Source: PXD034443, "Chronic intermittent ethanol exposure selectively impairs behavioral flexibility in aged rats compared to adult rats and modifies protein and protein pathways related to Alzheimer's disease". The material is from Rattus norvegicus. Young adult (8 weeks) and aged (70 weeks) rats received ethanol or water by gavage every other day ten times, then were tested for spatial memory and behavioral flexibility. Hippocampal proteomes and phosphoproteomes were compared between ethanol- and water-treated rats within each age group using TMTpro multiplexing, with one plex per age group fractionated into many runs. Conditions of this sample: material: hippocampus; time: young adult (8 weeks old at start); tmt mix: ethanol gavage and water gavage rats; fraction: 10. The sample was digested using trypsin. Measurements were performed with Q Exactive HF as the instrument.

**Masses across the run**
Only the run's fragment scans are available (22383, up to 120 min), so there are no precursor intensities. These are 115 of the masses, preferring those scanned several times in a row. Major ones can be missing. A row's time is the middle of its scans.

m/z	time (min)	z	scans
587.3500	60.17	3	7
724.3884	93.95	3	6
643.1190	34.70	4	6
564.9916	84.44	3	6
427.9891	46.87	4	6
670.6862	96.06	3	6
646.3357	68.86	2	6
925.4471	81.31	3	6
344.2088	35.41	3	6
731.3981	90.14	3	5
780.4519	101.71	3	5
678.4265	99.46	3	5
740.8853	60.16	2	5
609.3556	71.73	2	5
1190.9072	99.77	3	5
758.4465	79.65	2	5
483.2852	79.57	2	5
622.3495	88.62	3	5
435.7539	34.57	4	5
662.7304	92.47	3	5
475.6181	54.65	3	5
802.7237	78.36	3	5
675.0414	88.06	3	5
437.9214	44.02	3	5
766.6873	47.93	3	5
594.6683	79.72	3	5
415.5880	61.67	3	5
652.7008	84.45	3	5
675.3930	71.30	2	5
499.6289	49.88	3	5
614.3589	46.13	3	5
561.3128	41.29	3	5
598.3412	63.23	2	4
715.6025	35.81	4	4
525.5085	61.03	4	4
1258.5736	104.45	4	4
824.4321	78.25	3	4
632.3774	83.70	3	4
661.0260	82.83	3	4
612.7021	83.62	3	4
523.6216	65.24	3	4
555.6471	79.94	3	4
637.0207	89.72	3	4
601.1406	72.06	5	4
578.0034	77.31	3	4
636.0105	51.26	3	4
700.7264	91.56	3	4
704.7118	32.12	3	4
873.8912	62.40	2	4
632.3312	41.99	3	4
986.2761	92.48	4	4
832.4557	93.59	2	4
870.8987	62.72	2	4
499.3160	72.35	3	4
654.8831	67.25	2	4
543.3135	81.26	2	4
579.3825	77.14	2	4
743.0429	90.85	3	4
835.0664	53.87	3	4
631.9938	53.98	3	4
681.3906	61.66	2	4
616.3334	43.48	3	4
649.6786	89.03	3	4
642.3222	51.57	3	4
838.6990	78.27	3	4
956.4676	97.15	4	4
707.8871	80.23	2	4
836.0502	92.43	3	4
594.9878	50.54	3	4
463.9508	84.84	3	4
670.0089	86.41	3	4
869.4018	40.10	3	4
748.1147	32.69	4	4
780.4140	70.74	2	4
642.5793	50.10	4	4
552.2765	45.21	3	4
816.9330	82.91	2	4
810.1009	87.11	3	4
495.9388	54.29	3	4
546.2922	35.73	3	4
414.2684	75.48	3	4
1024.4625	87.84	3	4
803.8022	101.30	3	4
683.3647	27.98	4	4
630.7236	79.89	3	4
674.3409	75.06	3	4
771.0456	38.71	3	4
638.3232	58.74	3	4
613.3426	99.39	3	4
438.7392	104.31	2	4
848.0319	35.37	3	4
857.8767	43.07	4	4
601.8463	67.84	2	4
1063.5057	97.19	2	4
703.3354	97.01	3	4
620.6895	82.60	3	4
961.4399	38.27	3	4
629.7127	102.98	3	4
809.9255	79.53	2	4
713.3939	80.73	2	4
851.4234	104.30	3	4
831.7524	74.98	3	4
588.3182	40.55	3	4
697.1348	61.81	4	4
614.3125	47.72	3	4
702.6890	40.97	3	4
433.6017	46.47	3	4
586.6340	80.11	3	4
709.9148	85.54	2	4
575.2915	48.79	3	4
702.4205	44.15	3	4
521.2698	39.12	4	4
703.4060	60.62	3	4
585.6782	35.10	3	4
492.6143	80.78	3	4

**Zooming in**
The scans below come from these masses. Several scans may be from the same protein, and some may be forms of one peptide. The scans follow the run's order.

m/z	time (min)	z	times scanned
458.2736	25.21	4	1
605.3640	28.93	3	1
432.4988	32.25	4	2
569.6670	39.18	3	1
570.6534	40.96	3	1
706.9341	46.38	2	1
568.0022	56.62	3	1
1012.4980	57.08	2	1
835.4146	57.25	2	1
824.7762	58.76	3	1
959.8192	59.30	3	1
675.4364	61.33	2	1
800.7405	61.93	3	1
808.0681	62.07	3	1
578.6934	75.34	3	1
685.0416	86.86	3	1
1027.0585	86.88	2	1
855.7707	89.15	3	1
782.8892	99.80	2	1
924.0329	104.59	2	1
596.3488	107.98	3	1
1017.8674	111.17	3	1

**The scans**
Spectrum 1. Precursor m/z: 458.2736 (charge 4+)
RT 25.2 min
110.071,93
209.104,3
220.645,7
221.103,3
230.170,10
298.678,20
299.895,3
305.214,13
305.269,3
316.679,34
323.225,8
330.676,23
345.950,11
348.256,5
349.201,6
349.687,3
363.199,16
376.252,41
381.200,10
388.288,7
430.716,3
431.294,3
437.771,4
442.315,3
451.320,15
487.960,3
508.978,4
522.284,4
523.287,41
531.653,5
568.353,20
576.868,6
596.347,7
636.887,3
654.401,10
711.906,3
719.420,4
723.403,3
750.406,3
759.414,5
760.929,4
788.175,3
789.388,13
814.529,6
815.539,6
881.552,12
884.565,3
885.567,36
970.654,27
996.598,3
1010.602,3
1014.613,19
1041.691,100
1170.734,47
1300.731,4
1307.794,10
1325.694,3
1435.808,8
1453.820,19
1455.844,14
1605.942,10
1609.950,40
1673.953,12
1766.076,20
Proposed peptide: [TMTpro]-AM[Oxidation]HEASK[TMTpro]K[TMTpro]
Match confidence: 0.99
Peak annotations: {"110.071": "immonium H", "305.214": "intact tag", "330.676": "b3^2+", "348.256": "a1", "376.252": "b1", "430.716": "b5^2+", "442.315": "y2^2+", "451.320": "y1", "523.287": "b2", "576.868": "y5-18^2+", "596.347": "b3-64", "654.401": "y6^2+", "789.388": "b4", "970.654": "y3", "1041.691": "y4", "1170.734": "y5", "1307.794": "y6"}

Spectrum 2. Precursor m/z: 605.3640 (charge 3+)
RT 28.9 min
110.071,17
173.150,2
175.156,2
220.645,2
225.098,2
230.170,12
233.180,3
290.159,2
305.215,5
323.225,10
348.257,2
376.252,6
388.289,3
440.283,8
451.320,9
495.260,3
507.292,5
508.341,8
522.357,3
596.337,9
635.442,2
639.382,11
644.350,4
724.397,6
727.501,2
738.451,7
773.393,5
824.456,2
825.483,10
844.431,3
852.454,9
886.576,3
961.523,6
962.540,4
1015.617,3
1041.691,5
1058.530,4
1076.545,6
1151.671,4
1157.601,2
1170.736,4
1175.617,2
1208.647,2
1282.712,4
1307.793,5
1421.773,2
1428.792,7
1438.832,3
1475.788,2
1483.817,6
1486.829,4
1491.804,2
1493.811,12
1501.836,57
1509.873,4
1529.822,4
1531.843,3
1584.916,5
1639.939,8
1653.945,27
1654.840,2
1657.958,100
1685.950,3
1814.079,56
Compared with scan 1, this peptide measures about 16.00 Da lighter. Shared peaks include that scan's b1, y1, y4, y5 and y6. Moved by the same mass: scan 1's b2 to 507.292, b4 to 773.393.
Proposed peptide: [TMTpro]-AMHEASK[TMTpro]K[TMTpro]
Match confidence: 0.90
Peak annotations: {"110.071": "immonium H", "305.215": "intact tag", "348.257": "a1", "376.252": "b1", "451.320": "y1", "507.292": "b2", "644.350": "b3", "773.393": "b4", "844.431": "b5", "1041.691": "y4", "1170.736": "y5", "1307.793": "y6", "1438.832": "y7", "1814.079": "prec"}

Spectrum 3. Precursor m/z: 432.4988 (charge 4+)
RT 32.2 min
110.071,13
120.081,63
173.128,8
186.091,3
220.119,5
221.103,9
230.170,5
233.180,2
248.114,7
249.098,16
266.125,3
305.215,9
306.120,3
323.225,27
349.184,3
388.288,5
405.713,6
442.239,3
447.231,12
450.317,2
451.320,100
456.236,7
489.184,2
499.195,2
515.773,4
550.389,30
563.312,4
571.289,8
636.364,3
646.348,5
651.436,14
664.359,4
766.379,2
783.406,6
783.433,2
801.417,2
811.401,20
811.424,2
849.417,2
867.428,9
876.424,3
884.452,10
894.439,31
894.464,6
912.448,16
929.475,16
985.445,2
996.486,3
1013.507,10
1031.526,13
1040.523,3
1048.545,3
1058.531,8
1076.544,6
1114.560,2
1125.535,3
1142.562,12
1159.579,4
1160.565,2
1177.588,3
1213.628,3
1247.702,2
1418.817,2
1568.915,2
Proposed peptide: [TMTpro]-QHGSNTFTVK[TMTpro]
Match confidence: 0.90
Peak annotations: {"110.071": "immonium H", "120.081": "immonium F", "305.215": "intact tag", "349.184": "b4-17^2+", "405.713": "b5-18^2+", "451.320": "y1", "456.236": "b6-18^2+", "550.389": "y2", "651.436": "y3", "811.401": "b5-17", "912.448": "b6-17", "929.475": "b6", "1048.545": "a7", "1058.531": "b7-18", "1076.544": "b7", "1159.579": "b8-18", "1160.565": "b8-17", "1177.588": "b8"}

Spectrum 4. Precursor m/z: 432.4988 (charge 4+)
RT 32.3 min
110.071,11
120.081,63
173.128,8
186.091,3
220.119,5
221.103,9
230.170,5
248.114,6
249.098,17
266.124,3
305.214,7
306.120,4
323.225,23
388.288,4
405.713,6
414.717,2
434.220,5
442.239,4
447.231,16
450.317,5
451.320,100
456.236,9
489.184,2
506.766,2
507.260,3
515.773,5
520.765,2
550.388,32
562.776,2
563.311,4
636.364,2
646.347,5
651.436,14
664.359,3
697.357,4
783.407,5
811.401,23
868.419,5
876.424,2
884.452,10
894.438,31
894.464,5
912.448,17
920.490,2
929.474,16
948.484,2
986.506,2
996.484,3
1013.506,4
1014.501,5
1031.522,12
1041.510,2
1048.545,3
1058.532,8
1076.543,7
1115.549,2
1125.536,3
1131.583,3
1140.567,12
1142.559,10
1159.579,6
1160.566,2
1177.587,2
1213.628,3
The same precursor as scan 3 and at about the same time. The peaks in common include that scan's b6, b7, b8, y1, y2 and y3.
Proposed peptide: [TMTpro]-QHGSNTFTVK[TMTpro]
Match confidence: 0.99
Peak annotations: {"110.071": "immonium H", "120.081": "immonium F", "305.214": "intact tag", "405.713": "b5-18^2+", "414.717": "b5^2+", "451.320": "y1", "456.236": "b6-18^2+", "550.388": "y2", "651.436": "y3", "697.357": "b4-17", "811.401": "b5-17", "912.448": "b6-17", "929.474": "b6", "1048.545": "a7", "1058.532": "b7-18", "1076.543": "b7", "1159.579": "b8-18", "1160.566": "b8-17", "1177.587": "b8"}

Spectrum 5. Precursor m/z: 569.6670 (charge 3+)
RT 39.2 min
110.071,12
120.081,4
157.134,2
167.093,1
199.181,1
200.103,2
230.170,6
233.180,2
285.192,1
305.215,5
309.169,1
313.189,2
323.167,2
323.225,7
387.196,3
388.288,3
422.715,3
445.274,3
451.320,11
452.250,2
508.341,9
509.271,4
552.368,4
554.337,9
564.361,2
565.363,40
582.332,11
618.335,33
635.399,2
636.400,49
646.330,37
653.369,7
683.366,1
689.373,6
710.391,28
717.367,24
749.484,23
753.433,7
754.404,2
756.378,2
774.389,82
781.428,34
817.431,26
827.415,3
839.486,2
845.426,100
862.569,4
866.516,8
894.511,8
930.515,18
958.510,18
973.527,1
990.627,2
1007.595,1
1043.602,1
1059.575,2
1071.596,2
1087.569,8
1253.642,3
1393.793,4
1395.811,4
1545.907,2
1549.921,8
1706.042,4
Proposed peptide: [TMTpro]-M[Oxidation]GHAGAIIAGGK[TMTpro]
Match confidence: 0.99
Peak annotations: {"110.071": "immonium H", "200.103": "int(AGA)", "305.215": "intact tag", "313.189": "int(AGAI)", "445.274": "b2-64", "451.320": "y1", "452.250": "b1", "508.341": "y2", "509.271": "b2", "565.363": "y3", "582.332": "b3-64", "618.335": "a3", "636.400": "y4", "646.330": "b3", "653.369": "b4-64", "689.373": "a4", "710.391": "b5-64", "717.367": "b4", "749.484": "y5", "756.378": "b5-18", "774.389": "b5", "781.428": "b6-64", "817.431": "a6", "827.415": "b6-18", "845.426": "b6", "862.569": "y6", "894.511": "b7-64", "930.515": "a7", "958.510": "b7", "990.627": "y8", "1007.595": "b8-64", "1043.602": "a8", "1071.596": "b8"}

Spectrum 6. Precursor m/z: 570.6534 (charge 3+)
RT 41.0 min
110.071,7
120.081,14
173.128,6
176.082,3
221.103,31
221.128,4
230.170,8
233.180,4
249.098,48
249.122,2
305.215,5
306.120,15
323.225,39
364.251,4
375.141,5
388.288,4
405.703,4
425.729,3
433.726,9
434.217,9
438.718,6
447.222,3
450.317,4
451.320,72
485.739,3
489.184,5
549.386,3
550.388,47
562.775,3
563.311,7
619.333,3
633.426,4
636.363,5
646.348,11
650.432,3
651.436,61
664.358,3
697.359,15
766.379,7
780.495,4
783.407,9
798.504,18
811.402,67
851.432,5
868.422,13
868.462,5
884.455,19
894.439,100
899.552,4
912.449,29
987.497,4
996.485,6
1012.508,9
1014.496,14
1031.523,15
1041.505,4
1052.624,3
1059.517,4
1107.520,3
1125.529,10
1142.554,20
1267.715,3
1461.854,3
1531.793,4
Proposed peptide: [TMTpro]-Q[Ammonia-loss]HGSNTFTVK[TMTpro]
Match confidence: 0.45
Other possibilities: [TMTpro]-QHGSN[Ammonia-loss]TFTVK[TMTpro] - 0.20
Peak annotations for the leading candidate: {"110.071": "immonium H", "120.081": "immonium F", "221.128": "int(TF-28)", "249.122": "int(TF)", "305.215": "intact tag", "451.320": "y1", "550.388": "y2", "633.426": "y3-18", "651.436": "y3", "697.359": "b4", "780.495": "y4-18", "783.407": "a5", "798.504": "y4", "811.402": "b5", "884.455": "a6", "894.439": "b6-18", "899.552": "y5", "912.449": "b6", "1031.523": "a7", "1041.505": "b7-18", "1059.517": "b7", "1142.554": "b8-18"}

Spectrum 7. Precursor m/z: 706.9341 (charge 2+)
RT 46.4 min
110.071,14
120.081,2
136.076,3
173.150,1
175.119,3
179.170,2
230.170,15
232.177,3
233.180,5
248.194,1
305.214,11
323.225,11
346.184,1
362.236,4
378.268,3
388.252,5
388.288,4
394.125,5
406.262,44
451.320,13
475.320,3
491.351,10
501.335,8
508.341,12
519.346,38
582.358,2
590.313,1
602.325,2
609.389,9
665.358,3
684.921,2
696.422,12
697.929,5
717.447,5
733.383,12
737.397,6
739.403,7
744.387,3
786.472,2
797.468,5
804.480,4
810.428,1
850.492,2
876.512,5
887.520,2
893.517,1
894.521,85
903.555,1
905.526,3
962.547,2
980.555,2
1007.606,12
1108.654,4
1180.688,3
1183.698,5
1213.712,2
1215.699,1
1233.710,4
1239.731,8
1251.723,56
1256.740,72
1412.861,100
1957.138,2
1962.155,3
Proposed peptide: [TMTpro]-TIPTSTGK[TMTpro]
Match confidence: 0.99
Peak annotations: {"305.214": "intact tag", "378.268": "a1", "406.262": "b1", "451.320": "y1", "491.351": "a2", "501.335": "b2-18", "508.341": "y2", "519.346": "b2", "609.389": "y3", "696.422": "y4", "697.929": "prec-18^2+", "717.447": "b4", "786.472": "b5-18", "797.468": "y5", "804.480": "b5", "876.512": "y6-18", "887.520": "b6-18", "894.521": "y6", "905.526": "b6", "962.547": "b7", "1007.606": "y7", "1412.861": "prec"}

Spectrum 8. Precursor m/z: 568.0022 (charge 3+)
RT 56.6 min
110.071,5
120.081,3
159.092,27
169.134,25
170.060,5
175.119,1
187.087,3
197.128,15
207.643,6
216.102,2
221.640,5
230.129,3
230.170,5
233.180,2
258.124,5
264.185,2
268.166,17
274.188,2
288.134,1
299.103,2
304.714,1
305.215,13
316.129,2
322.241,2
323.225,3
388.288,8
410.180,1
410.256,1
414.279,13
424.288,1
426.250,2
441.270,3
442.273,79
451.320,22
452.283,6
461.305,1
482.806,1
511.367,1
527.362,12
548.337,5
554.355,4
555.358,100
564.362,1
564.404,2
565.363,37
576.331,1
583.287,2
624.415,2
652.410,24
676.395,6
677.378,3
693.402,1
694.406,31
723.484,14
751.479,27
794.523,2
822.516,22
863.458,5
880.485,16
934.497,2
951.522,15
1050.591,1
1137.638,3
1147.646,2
Proposed peptide: [TMTpro]-HIPVAWENK[TMTpro]
Match confidence: 0.99
Peak annotations: {"110.071": "immonium H", "159.092": "immonium W", "169.134": "int(PV-28)", "197.128": "int(PV)", "221.640": "b1^2+", "230.129": "int(AW-28)", "258.124": "int(AW)", "268.166": "int(PVA)", "288.134": "int(WE-28)", "305.215": "intact tag", "316.129": "int(WE)", "414.279": "a1", "442.273": "b1", "451.320": "y1", "527.362": "a2", "548.337": "y2-17", "555.358": "b2", "565.363": "y2", "583.287": "int(PVAWE)", "624.415": "a3", "652.410": "b3", "676.395": "y3-18", "677.378": "y3-17", "694.406": "y3", "723.484": "a4", "751.479": "b4", "794.523": "a5", "822.516": "b5", "863.458": "y4-17", "880.485": "y4", "934.497": "y5-17", "951.522": "y5", "1050.591": "y6", "1137.638": "b7", "1147.646": "y7"}

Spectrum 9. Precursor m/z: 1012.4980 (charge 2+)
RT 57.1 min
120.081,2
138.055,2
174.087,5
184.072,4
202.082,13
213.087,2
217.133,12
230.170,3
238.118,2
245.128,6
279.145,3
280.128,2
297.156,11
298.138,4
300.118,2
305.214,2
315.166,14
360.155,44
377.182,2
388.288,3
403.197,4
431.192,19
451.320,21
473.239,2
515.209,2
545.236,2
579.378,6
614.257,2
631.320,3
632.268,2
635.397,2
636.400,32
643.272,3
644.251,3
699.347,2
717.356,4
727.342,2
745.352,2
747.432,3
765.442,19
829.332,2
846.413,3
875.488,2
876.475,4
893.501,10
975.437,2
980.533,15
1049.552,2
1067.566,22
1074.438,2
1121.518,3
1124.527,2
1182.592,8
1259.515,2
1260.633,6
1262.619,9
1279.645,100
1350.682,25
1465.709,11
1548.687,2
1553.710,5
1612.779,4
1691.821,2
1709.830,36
Proposed peptide: NSLPFDAPDSSQEGQK[TMTpro]
Match confidence: 0.99
Peak annotations: {"120.081": "immonium F", "174.087": "a2", "184.072": "b2-18", "202.082": "b2", "213.087": "int(PD)", "217.133": "int(PF-28)", "245.128": "int(PF)", "297.156": "b3-18", "298.138": "b3-17", "300.118": "int(PDS)", "305.214": "intact tag", "315.166": "b3", "360.155": "int(PFD)", "431.192": "int(PFDA)", "451.320": "y1", "473.239": "int(LPFD)", "515.209": "int(PDSSQ)", "579.378": "y2", "631.320": "y9-18^2+", "636.400": "y3", "643.272": "int(PFDAPD)", "644.251": "int(PDSSQE)", "717.356": "a7", "727.342": "b7-18", "745.352": "b7", "747.432": "y4-18", "765.442": "y4", "846.413": "y13-18^2+", "875.488": "y5-18", "876.475": "y5-17", "893.501": "y5", "980.533": "y6", "1049.552": "y7-18", "1067.566": "y7", "1182.592": "y8", "1262.619": "y9-17", "1279.645": "y9", "1350.682": "y10", "1465.709": "y11", "1612.779": "y12", "1691.821": "y13-18", "1709.830": "y13"}

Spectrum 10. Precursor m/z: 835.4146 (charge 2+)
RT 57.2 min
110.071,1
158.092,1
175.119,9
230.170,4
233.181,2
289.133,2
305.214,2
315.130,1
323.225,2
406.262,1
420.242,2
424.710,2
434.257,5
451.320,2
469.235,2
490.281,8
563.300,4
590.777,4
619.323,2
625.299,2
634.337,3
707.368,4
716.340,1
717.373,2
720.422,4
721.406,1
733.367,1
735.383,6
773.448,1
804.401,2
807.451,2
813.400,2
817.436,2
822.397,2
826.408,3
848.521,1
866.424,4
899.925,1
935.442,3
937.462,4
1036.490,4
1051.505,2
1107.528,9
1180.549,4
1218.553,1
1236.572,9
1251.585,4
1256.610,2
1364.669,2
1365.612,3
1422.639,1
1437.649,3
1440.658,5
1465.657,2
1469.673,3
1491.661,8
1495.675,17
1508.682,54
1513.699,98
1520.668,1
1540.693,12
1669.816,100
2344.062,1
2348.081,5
Proposed peptide: [TMTpro]-EEATMANEALMR
Match confidence: 0.99
Peak annotations: {"158.092": "y1-17", "175.119": "y1", "289.133": "y2-17", "305.214": "intact tag", "315.130": "int(ANE)", "406.262": "a1", "434.257": "b1", "490.281": "y4", "563.300": "b2", "619.323": "y5", "634.337": "b3", "716.340": "y6-17", "717.373": "b4-18", "733.367": "y6", "735.383": "b4", "804.401": "y7", "826.408": "prec-18^2+", "866.424": "b5", "935.442": "y8", "937.462": "b6", "1036.490": "y9", "1051.505": "b7", "1107.528": "y10", "1180.549": "b8", "1218.553": "y11-18", "1236.572": "y11", "1251.585": "b9", "1364.669": "b10", "1669.816": "prec"}

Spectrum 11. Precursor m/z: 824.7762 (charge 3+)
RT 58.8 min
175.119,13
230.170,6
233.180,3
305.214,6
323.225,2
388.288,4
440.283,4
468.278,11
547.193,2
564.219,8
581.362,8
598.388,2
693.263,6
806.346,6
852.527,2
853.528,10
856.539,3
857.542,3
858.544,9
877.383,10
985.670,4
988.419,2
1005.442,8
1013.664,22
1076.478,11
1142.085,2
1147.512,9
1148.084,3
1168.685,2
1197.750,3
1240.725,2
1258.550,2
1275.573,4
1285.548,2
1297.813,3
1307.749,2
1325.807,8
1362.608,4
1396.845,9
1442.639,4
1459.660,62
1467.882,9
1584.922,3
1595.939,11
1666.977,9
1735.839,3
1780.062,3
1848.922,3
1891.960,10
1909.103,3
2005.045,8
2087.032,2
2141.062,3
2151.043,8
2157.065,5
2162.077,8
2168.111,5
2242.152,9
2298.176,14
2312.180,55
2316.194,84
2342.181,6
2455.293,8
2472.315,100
Proposed peptide: [TMTpro]-YLK[TMTpro]PSQAAQAIENC[Carbamidomethyl]DR
Match confidence: 0.99
Peak annotations: {"175.119": "y1", "305.214": "intact tag", "440.283": "a1", "468.278": "b1", "547.193": "y4-17", "564.219": "y4", "581.362": "b2", "693.263": "y5", "806.346": "y6", "877.383": "y7", "985.670": "a3", "988.419": "y8-17", "1005.442": "y8", "1013.664": "b3", "1076.478": "y9", "1147.512": "y10", "1197.750": "b5", "1258.550": "y11-17", "1275.573": "y11", "1297.813": "a6", "1325.807": "b6", "1362.608": "y12", "1396.845": "b7", "1442.639": "y13-17", "1459.660": "y13", "1467.882": "b8", "1595.939": "b9", "1666.977": "b10", "1780.062": "b11", "1891.960": "y14", "1909.103": "b12", "2005.045": "y15", "2472.315": "prec"}

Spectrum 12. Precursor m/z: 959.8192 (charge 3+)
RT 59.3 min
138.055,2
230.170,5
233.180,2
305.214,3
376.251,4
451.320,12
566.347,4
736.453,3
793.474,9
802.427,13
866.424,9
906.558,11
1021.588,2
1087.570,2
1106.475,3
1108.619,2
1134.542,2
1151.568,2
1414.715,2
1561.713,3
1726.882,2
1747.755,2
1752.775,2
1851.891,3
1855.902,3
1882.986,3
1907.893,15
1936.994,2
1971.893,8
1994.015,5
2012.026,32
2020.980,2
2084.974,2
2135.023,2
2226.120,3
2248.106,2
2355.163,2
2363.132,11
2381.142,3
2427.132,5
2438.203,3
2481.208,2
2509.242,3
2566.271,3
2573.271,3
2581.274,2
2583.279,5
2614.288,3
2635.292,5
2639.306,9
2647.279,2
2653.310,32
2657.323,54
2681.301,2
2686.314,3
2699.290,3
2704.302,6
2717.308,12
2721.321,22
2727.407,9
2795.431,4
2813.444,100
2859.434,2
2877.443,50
Proposed peptide: [TMTpro]-AM[Oxidation]EVDERPTEQYSDIGGLDK[TMTpro]
Match confidence: 0.99
Peak annotations: {"305.214": "intact tag", "376.251": "b1", "451.320": "y1", "566.347": "y2", "736.453": "y4", "793.474": "y5", "802.427": "b5-64", "866.424": "b5", "906.558": "y6", "1021.588": "y7", "1087.570": "b7-64", "1108.619": "y8", "1134.542": "b7-17", "1151.568": "b7", "1414.715": "b10-64", "1726.882": "y13", "1882.986": "y14", "1907.893": "b14-64", "1971.893": "b14", "1994.015": "y15-18", "2012.026": "y15", "2020.980": "b15-64", "2084.974": "b15", "2135.023": "b17-64", "2226.120": "y17", "2248.106": "b18-64", "2355.163": "y18", "2363.132": "b19-64", "2427.132": "b19", "2438.203": "y19-64", "2877.443": "prec"}

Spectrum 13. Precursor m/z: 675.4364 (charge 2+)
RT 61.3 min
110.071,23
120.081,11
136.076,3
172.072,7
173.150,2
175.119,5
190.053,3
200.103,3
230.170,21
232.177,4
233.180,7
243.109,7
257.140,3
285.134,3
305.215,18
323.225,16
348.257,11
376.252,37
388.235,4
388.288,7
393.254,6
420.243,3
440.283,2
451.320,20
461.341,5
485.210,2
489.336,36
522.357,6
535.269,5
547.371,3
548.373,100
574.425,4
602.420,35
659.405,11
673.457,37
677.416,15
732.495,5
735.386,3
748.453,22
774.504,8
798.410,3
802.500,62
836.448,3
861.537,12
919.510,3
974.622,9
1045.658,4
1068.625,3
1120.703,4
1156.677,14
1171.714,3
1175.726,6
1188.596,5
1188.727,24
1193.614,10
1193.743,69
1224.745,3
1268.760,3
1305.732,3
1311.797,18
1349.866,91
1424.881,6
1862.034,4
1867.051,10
Proposed peptide: [TMTpro]-ALLAEPK[TMTpro]
Match confidence: 0.99
Peak annotations: {"305.215": "intact tag", "348.257": "a1", "376.252": "b1", "451.320": "y1", "461.341": "a2", "489.336": "b2", "548.373": "y2", "574.425": "a3", "602.420": "b3", "659.405": "y3-18", "673.457": "b4", "677.416": "y3", "748.453": "y4", "774.504": "a5", "802.500": "b5", "861.537": "y5", "974.622": "y6", "1349.866": "prec"}

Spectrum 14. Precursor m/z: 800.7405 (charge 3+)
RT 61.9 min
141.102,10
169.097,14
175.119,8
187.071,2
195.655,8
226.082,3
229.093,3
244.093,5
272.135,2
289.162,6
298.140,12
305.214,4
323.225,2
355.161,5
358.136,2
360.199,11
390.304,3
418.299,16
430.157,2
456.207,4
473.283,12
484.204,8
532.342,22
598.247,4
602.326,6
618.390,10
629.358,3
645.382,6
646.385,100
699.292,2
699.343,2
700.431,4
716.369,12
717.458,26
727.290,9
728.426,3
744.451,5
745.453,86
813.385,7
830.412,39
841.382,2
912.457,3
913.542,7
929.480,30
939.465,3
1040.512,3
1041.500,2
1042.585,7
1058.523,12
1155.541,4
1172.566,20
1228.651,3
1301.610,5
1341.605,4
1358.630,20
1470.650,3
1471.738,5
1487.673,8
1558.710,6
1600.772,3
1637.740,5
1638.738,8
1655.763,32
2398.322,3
Proposed peptide: [TMTpro]-INNVPAEGENEVNNELANR
Match confidence: 0.99
Peak annotations: {"141.102": "int(PA-28)", "169.097": "int(PA)", "175.119": "y1", "187.071": "int(EG)", "226.082": "int(EN-18)", "229.093": "int(NN)", "244.093": "int(EN)", "272.135": "y2-17", "289.162": "y2", "298.140": "int(PAE)", "305.214": "intact tag", "355.161": "int(PAEG)", "358.136": "int(NNE)", "360.199": "y3", "390.304": "a1", "418.299": "b1", "430.157": "int(EGEN)", "473.283": "y4", "484.204": "int(PAEGE)", "532.342": "b2", "598.247": "int(PAEGEN)", "602.326": "y5", "618.390": "a3", "629.358": "b3-17", "646.385": "b3", "699.343": "y6-17", "716.369": "y6", "717.458": "a4", "728.426": "b4-17", "745.453": "b4", "813.385": "y7-17", "830.412": "y7", "912.457": "y8-17", "913.542": "b6", "929.480": "y8", "1040.512": "y9-18", "1041.500": "y9-17", "1042.585": "b7", "1058.523": "y9", "1155.541": "y10-17", "1172.566": "y10", "1228.651": "b9", "1301.610": "y11", "1341.605": "y12-17", "1358.630": "y12", "1470.650": "y13-17", "1471.738": "b11", "1487.673": "y13", "1558.710": "y14", "1637.740": "y15-18", "1638.738": "y15-17", "1655.763": "y15"}

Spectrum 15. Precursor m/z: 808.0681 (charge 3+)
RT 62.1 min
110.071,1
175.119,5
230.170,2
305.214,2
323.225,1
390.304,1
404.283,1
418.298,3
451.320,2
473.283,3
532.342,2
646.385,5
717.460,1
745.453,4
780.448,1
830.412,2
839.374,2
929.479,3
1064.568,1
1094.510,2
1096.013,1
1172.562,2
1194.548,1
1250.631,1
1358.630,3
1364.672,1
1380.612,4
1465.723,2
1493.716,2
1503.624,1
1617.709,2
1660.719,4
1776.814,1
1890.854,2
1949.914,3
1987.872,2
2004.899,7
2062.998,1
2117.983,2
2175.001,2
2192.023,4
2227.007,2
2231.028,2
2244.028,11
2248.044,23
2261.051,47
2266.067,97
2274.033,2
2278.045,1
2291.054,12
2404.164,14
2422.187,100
Relative to scan 14, this peptide measures about 21.98 Da heavier. Shared peaks include scan 14's b2, b3, b4, y1, y4, y7, y8 and y10. Moved by the same mass: scan 14's b9 to 1250.631, b11 to 1493.716, y12 to 1380.612.
Proposed peptide: [TMTpro]-INNVPAEGENEVNNELANR, carrying a sodium ion in place of a proton (+21.982 Da) at an undetermined site
Match confidence: 0.90
Peak annotations: {"175.119": "y1", "305.214": "intact tag", "390.304": "a1", "418.298": "b1", "473.283": "y4", "532.342": "b2", "646.385": "b3", "717.460": "a4", "745.453": "b4", "830.412": "y7", "839.374": "y15^2+", "929.479": "y8", "1172.562": "y10", "1250.631": "b9", "1364.672": "b10", "1380.612": "y12", "1465.723": "a11", "1493.716": "b11", "1660.719": "y15-17", "1776.814": "y16", "1890.854": "y17", "1949.914": "b15", "1987.872": "y18-17", "2004.899": "y18", "2062.998": "b16", "2422.187": "prec"}

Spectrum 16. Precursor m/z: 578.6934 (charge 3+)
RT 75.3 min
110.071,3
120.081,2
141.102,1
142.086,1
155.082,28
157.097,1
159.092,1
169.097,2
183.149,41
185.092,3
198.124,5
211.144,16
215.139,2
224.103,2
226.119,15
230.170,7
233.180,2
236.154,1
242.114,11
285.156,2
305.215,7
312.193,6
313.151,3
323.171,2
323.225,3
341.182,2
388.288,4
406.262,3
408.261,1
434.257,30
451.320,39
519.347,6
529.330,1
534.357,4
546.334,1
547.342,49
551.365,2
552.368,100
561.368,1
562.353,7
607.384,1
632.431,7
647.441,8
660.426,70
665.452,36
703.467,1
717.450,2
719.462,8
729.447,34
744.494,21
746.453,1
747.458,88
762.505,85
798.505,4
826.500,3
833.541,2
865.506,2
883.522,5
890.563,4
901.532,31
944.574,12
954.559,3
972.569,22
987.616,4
Proposed peptide: [TMTpro]-ELLSPGAPLTK[TMTpro]
Match confidence: 0.99
Peak annotations: {"141.102": "int(AP-28)", "155.082": "int(PG)", "157.097": "int(SP-28)", "169.097": "int(AP)", "183.149": "int(PL-28)", "185.092": "int(SP)", "211.144": "int(PL)", "215.139": "int(LT)", "224.103": "int(SPG-18)", "226.119": "int(PGA)", "242.114": "int(SPG)", "305.215": "intact tag", "312.193": "int(PLT)", "313.151": "int(SPGA)", "323.171": "int(PGAP)", "406.262": "a1", "434.257": "b1", "451.320": "y1", "519.347": "a2", "529.330": "b2-18", "534.357": "y2-18", "547.342": "b2", "552.368": "y2", "632.431": "a3", "647.441": "y3-18", "660.426": "b3", "665.452": "y3", "719.462": "a4", "729.447": "b4-18", "744.494": "y4-18", "747.458": "b4", "762.505": "y4", "826.500": "b5-18", "833.541": "y5", "883.522": "b6-18", "890.563": "y6", "901.532": "b6", "944.574": "a7", "954.559": "b7-18", "972.569": "b7", "987.616": "y7"}

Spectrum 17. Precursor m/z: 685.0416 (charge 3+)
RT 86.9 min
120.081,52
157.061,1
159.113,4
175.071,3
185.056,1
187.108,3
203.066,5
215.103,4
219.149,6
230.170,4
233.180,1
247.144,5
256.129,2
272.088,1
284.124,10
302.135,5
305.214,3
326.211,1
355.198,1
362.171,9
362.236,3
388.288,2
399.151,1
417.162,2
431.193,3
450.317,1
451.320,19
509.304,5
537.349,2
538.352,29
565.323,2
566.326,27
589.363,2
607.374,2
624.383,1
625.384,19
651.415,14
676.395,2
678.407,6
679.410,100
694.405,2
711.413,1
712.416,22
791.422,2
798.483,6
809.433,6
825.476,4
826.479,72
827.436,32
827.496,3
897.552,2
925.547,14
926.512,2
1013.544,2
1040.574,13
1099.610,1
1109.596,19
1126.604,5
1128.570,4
Proposed peptide: [TMTpro]-GFGIFVDSVDSSSK[TMTpro]
Match confidence: 0.99
Peak annotations: {"120.081": "immonium F", "157.061": "int(SS-18)", "159.113": "int(SV-28)", "175.071": "int(SS)", "185.056": "int(DS-18)", "187.108": "int(SV)", "203.066": "int(DS)", "215.103": "int(VD)", "219.149": "int(FV-28)", "247.144": "int(FV)", "284.124": "int(VDS-18)", "302.135": "int(VDS)", "305.214": "intact tag", "362.171": "int(FVD)", "362.236": "b1", "417.162": "int(DSVD)", "451.320": "y1", "509.304": "b2", "538.352": "y2", "566.326": "b3", "607.374": "y3-18", "625.384": "y3", "651.415": "a4", "679.410": "b4", "694.405": "y4-18", "712.416": "y4", "798.483": "a5", "809.433": "y5-18", "826.479": "b5", "827.436": "y5", "897.552": "a6", "925.547": "b6", "926.512": "y6", "1013.544": "y7", "1040.574": "b7", "1109.596": "b8-18", "1128.570": "y8"}

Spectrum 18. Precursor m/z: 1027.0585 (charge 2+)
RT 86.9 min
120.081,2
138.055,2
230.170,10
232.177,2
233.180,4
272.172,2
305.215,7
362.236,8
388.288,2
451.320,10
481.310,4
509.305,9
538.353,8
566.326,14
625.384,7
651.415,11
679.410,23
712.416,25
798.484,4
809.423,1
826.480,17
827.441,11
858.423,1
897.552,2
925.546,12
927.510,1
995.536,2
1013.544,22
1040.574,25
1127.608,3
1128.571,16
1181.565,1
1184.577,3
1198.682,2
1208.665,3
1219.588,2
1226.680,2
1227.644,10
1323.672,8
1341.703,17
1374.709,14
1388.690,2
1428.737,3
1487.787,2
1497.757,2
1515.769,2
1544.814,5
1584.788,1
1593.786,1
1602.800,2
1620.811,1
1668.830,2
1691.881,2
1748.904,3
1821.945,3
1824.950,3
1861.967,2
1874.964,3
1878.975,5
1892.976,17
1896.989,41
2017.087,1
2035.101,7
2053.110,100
Same neutral mass as scan 17, in a different charge state and at about the same time. Recurring here: scan 17's b7, y1, y2, y3, y4, y5, y7 and y8.
Proposed peptide: [TMTpro]-GFGIFVDSVDSSSK[TMTpro]
Match confidence: 0.99
Peak annotations: {"120.081": "immonium F", "305.215": "intact tag", "362.236": "b1", "451.320": "y1", "481.310": "a2", "509.305": "b2", "538.353": "y2", "566.326": "b3", "625.384": "y3", "651.415": "a4", "679.410": "b4", "712.416": "y4", "798.484": "a5", "826.480": "b5", "827.441": "y5", "897.552": "a6", "925.546": "b6", "995.536": "y7-18", "1013.544": "y7", "1040.574": "b7", "1127.608": "b8", "1128.571": "y8", "1198.682": "a9", "1208.665": "b9-18", "1226.680": "b9", "1227.644": "y9", "1341.703": "b10", "1374.709": "y10", "1428.737": "b11", "1487.787": "y11", "1497.757": "b12-18", "1515.769": "b12", "1544.814": "y12", "1584.788": "b13-18", "1602.800": "b13", "1691.881": "y13", "2053.110": "prec"}

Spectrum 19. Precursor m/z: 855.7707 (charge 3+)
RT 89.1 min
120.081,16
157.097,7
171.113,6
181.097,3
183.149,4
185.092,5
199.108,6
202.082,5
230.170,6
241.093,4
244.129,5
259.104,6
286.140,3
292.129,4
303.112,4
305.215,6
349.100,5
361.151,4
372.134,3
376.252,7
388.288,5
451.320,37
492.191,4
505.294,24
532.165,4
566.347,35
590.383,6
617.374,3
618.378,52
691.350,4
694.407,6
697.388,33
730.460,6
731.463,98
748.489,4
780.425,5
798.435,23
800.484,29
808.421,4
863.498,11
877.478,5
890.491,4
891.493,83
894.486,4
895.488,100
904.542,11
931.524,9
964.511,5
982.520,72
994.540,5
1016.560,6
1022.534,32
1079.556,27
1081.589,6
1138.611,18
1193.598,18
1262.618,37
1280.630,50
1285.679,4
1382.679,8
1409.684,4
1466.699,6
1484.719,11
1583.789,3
Proposed peptide: [TMTpro]-AEILC[Carbamidomethyl]MGNSFGVSPTMDK[TMTpro]
Match confidence: 0.99
Peak annotations: {"120.081": "immonium F", "157.097": "int(GV)", "171.113": "int(PT-28)", "181.097": "int(PT-18)", "185.092": "int(SP)", "199.108": "int(PT)", "202.082": "int(NS)", "241.093": "int(GNS-18)", "244.129": "int(GVS)", "259.104": "int(GNS)", "286.140": "int(SPT)", "292.129": "int(SFG)", "303.112": "int(MGN)", "305.215": "intact tag", "349.100": "int(C[Carbamidomethyl]MG)", "376.252": "b1", "451.320": "y1", "505.294": "b2", "566.347": "y2", "590.383": "a3", "618.378": "b3", "697.388": "y3", "731.463": "b4", "780.425": "y4-18", "798.435": "y4", "863.498": "a5", "877.478": "y5-18", "891.493": "b5", "895.488": "y5", "964.511": "y6-18", "982.520": "y6", "994.540": "a6", "1022.534": "b6", "1079.556": "b7", "1081.589": "y7", "1138.611": "y8", "1193.598": "b8", "1262.618": "b9-18", "1280.630": "b9", "1285.679": "y9", "1409.684": "b10-18", "1466.699": "b11-18", "1484.719": "b11", "1583.789": "b12"}

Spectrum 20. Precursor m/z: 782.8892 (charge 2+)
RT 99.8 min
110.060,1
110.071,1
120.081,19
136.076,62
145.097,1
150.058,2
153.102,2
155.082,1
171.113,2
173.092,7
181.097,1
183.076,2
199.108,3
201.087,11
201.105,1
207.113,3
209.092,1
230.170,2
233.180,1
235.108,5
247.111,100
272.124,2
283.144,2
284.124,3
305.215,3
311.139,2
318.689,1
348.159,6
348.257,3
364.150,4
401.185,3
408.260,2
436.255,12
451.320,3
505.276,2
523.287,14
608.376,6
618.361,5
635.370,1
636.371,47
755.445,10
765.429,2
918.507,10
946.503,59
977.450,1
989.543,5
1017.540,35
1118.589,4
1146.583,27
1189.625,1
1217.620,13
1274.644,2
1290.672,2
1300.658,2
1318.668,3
Proposed peptide: [TMTpro]-MSLFYAEATPM
Match confidence: 0.99
Peak annotations: {"120.081": "immonium F", "136.076": "immonium Y", "145.097": "int(AT-28)", "150.058": "y1", "155.082": "int(AT-18)", "171.113": "int(TP-28)", "173.092": "int(AT)", "181.097": "int(TP-18)", "183.076": "int(AE-18)", "199.108": "int(TP)", "201.087": "int(AE)", "207.113": "int(YA-28)", "235.108": "int(YA)", "247.111": "y2", "272.124": "int(AEA)", "283.144": "int(FY-28)", "305.215": "intact tag", "311.139": "int(FY)", "348.159": "y3", "364.150": "int(YAE)", "401.185": "y4-18", "408.260": "a1", "436.255": "b1", "505.276": "b2-18", "523.287": "b2", "608.376": "a3", "618.361": "b3-18", "636.371": "b3", "765.429": "b4-18", "918.507": "a5", "946.503": "b5", "989.543": "a6", "1017.540": "b6", "1118.589": "a7", "1146.583": "b7", "1189.625": "a8", "1217.620": "b8", "1290.672": "a9", "1300.658": "b9-18", "1318.668": "b9"}

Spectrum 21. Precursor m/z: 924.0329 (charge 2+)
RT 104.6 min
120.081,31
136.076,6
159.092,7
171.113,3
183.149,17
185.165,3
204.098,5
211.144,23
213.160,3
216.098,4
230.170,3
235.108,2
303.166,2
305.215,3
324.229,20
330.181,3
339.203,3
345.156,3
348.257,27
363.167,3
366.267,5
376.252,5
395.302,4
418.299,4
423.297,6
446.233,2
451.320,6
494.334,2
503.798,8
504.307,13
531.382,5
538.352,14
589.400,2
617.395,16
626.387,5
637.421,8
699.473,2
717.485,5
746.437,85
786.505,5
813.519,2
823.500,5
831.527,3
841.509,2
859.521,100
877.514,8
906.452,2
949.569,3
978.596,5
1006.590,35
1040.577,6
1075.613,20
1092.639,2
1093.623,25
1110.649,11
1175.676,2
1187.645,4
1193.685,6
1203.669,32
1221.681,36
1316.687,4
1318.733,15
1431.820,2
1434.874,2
Proposed peptide: [TMTpro]-AQLELFSQPLLVAN
Match confidence: 0.99
Peak annotations: {"120.081": "immonium F", "171.113": "int(VA)", "183.149": "int(PL-28)", "185.165": "int(LV-28)", "204.098": "y2", "211.144": "int(PL)", "213.160": "int(LV)", "216.098": "int(SQ)", "235.108": "int(FS)", "303.166": "y3", "305.215": "intact tag", "324.229": "int(PLL)", "339.203": "int(QPL)", "345.156": "int(FSQ-18)", "348.257": "a1", "363.167": "int(FSQ)", "376.252": "b1", "423.297": "int(PLLV)", "494.334": "int(PLLVA)", "504.307": "b2", "589.400": "a3", "617.395": "b3", "626.387": "y6", "746.437": "b4", "831.527": "a5", "841.509": "b5-18", "859.521": "b5", "978.596": "a6", "1006.590": "b6", "1075.613": "b7-18", "1093.623": "b7", "1193.685": "a8", "1203.669": "b8-18", "1221.681": "b8", "1318.733": "b9", "1431.820": "b10"}

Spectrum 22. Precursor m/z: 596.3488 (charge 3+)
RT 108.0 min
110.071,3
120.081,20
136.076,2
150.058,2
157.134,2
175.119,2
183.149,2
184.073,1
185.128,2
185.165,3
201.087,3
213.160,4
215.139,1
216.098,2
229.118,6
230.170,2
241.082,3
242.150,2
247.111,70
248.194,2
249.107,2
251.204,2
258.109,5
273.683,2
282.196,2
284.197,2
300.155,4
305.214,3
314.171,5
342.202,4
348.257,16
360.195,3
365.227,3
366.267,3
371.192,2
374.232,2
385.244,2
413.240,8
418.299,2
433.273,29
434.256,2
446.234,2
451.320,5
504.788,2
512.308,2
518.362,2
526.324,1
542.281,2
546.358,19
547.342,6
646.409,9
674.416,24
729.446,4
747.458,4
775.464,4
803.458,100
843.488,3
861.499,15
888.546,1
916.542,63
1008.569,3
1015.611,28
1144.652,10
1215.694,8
Proposed peptide: [TMTpro]-QIQELVEAIVLPM
Match confidence: 0.99
Peak annotations: {"150.058": "y1", "157.134": "int(AI-28)", "185.128": "int(AI)", "185.165": "int(LV-28)", "201.087": "int(EA)", "213.160": "int(LV)", "229.118": "int(VE)", "242.150": "int(IQ)", "247.111": "y2", "258.109": "int(QE)", "284.197": "int(AIV)", "300.155": "int(VEA)", "305.214": "intact tag", "314.171": "int(EAI)", "342.202": "int(ELV)", "360.195": "y3", "371.192": "int(IQE)", "413.240": "int(LVEA)", "433.273": "b1", "518.362": "a2", "546.358": "b2", "674.416": "b3", "775.464": "a4", "803.458": "b4", "888.546": "a5", "916.542": "b5", "1015.611": "b6", "1144.652": "b7", "1215.694": "b8"}

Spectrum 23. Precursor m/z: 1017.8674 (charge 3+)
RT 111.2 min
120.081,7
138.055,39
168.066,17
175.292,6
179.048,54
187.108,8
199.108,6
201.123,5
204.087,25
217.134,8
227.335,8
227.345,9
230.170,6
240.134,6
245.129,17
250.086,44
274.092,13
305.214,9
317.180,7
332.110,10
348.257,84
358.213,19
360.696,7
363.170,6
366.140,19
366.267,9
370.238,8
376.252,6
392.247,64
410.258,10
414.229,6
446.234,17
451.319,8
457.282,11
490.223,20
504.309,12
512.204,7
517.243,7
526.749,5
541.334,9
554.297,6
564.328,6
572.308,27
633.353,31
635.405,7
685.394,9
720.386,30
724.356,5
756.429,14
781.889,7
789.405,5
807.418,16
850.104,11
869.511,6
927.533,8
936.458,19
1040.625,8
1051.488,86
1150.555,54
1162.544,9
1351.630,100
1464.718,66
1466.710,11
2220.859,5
Proposed peptide: [TMTpro]-AQESSEDVSGGLPFLVDLALGLSVLAC[Carbamidomethyl]
Match confidence: 0.99
Peak annotations: {"120.081": "immonium F", "179.048": "y1", "187.108": "int(VS)", "201.123": "int(LS)", "217.134": "int(PF-28)", "245.129": "int(PF)", "250.086": "y2", "305.214": "intact tag", "332.110": "int(SED)", "348.257": "a1", "358.213": "int(LPF)", "363.170": "y3", "376.252": "b1", "457.282": "int(PFLV)", "504.309": "b2", "572.308": "int(PFLVD)", "633.353": "b3", "685.394": "int(PFLVDL)", "720.386": "b4", "789.405": "b5-18", "807.418": "b5", "850.104": "y25^3+", "936.458": "b6", "1051.488": "b7", "1150.555": "b8", "1351.630": "b11", "1464.718": "b12"}

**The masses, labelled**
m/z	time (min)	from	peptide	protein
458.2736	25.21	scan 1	[TMTpro]-AM[Oxidation]HEASK[TMTpro]K[TMTpro]	Bin1
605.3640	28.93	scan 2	[TMTpro]-AMHEASK[TMTpro]K[TMTpro]	Bin1
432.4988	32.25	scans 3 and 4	[TMTpro]-QHGSNTFTVK[TMTpro]	Bin1
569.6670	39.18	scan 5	[TMTpro]-M[Oxidation]GHAGAIIAGGK[TMTpro]	Suclg1
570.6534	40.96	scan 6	[TMTpro]-Q[Ammonia-loss]HGSNTFTVK[TMTpro] (only a guess)	Bin1, if the peptide is right
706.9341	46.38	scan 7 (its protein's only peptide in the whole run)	[TMTpro]-TIPTSTGK[TMTpro]	Lbr (rests on one peptide)
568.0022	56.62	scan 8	[TMTpro]-HIPVAWENK[TMTpro]	Hectd4
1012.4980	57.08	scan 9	NSLPFDAPDSSQEGQK[TMTpro]	Hycc2
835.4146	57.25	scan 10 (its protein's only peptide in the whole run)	[TMTpro]-EEATMANEALMR	Nf2 (rests on one peptide)
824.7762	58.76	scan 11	[TMTpro]-YLK[TMTpro]PSQAAQAIENC[Carbamidomethyl]DR	Rbm45
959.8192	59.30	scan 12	[TMTpro]-AM[Oxidation]EVDERPTEQYSDIGGLDK[TMTpro]	Psmc3
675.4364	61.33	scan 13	[TMTpro]-ALLAEPK[TMTpro]	Rbm45
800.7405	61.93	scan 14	[TMTpro]-INNVPAEGENEVNNELANR	a variant or close relative of Cyria
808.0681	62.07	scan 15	[TMTpro]-INNVPAEGENEVNNELANR plus a sodium ion in place of a proton (+21.982 Da), site not determined	a variant or close relative of Cyria
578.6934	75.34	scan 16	[TMTpro]-ELLSPGAPLTK[TMTpro]	Hycc2
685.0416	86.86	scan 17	[TMTpro]-GFGIFVDSVDSSSK[TMTpro]	Rapgef2
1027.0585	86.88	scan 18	[TMTpro]-GFGIFVDSVDSSSK[TMTpro]	Rapgef2
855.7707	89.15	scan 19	[TMTpro]-AEILC[Carbamidomethyl]MGNSFGVSPTMDK[TMTpro]	Rapgef2
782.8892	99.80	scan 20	[TMTpro]-MSLFYAEATPM	Cyria
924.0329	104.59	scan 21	[TMTpro]-AQLELFSQPLLVAN	Hycc2
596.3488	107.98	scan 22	[TMTpro]-QIQELVEAIVLPM	Psmc3
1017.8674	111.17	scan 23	[TMTpro]-AQESSEDVSGGLPFLVDLALGLSVLAC[Carbamidomethyl]	Hectd4

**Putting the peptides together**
- Scans 1, 2, 3 and 4: 2 peptides of Myc box-dependent-interacting protein 1 (Bin1, O08839). These scans cover residues 74-81 and 273-282 of its 588 residues. Scan 6 may belong here too.
- Scans 8 and 23: 2 peptides of HECT domain E3 ubiquitin protein ligase 4 (Hectd4, A0A8I5ZZM0). These scans cover residues 1267-1293 and 4318-4326 of its 4506 residues.
- Scans 9, 16 and 21: 3 peptides of Hyccin PI4KA lipid kinase complex subunit 2 (Hycc2, A0ABK0LQQ4). These scans cover residues 267-280, 284-299 and 591-601 of its 616 residues.
- Scans 11 and 13: 2 peptides of RNA-binding protein 45 (Rbm45, Q8CFD1). These scans cover residues 168-183 and 187-193 of its 476 residues.
- Scans 12 and 22: 2 peptides of 26S proteasome regulatory subunit 6A (Psmc3, Q63569). These scans cover residues 174-206 of its 439 residues.
- Scans 14, 15 and 20: 2 peptides of CYFIP related Rac1 interactor A (Cyria, A6HAQ2) or of its close relatives.
- Scans 17, 18 and 19: 2 peptides of Rap guanine nucleotide exchange factor 2 (Rapgef2, F1M386). These scans cover residues 190-207 and 408-421 of its 1496 residues.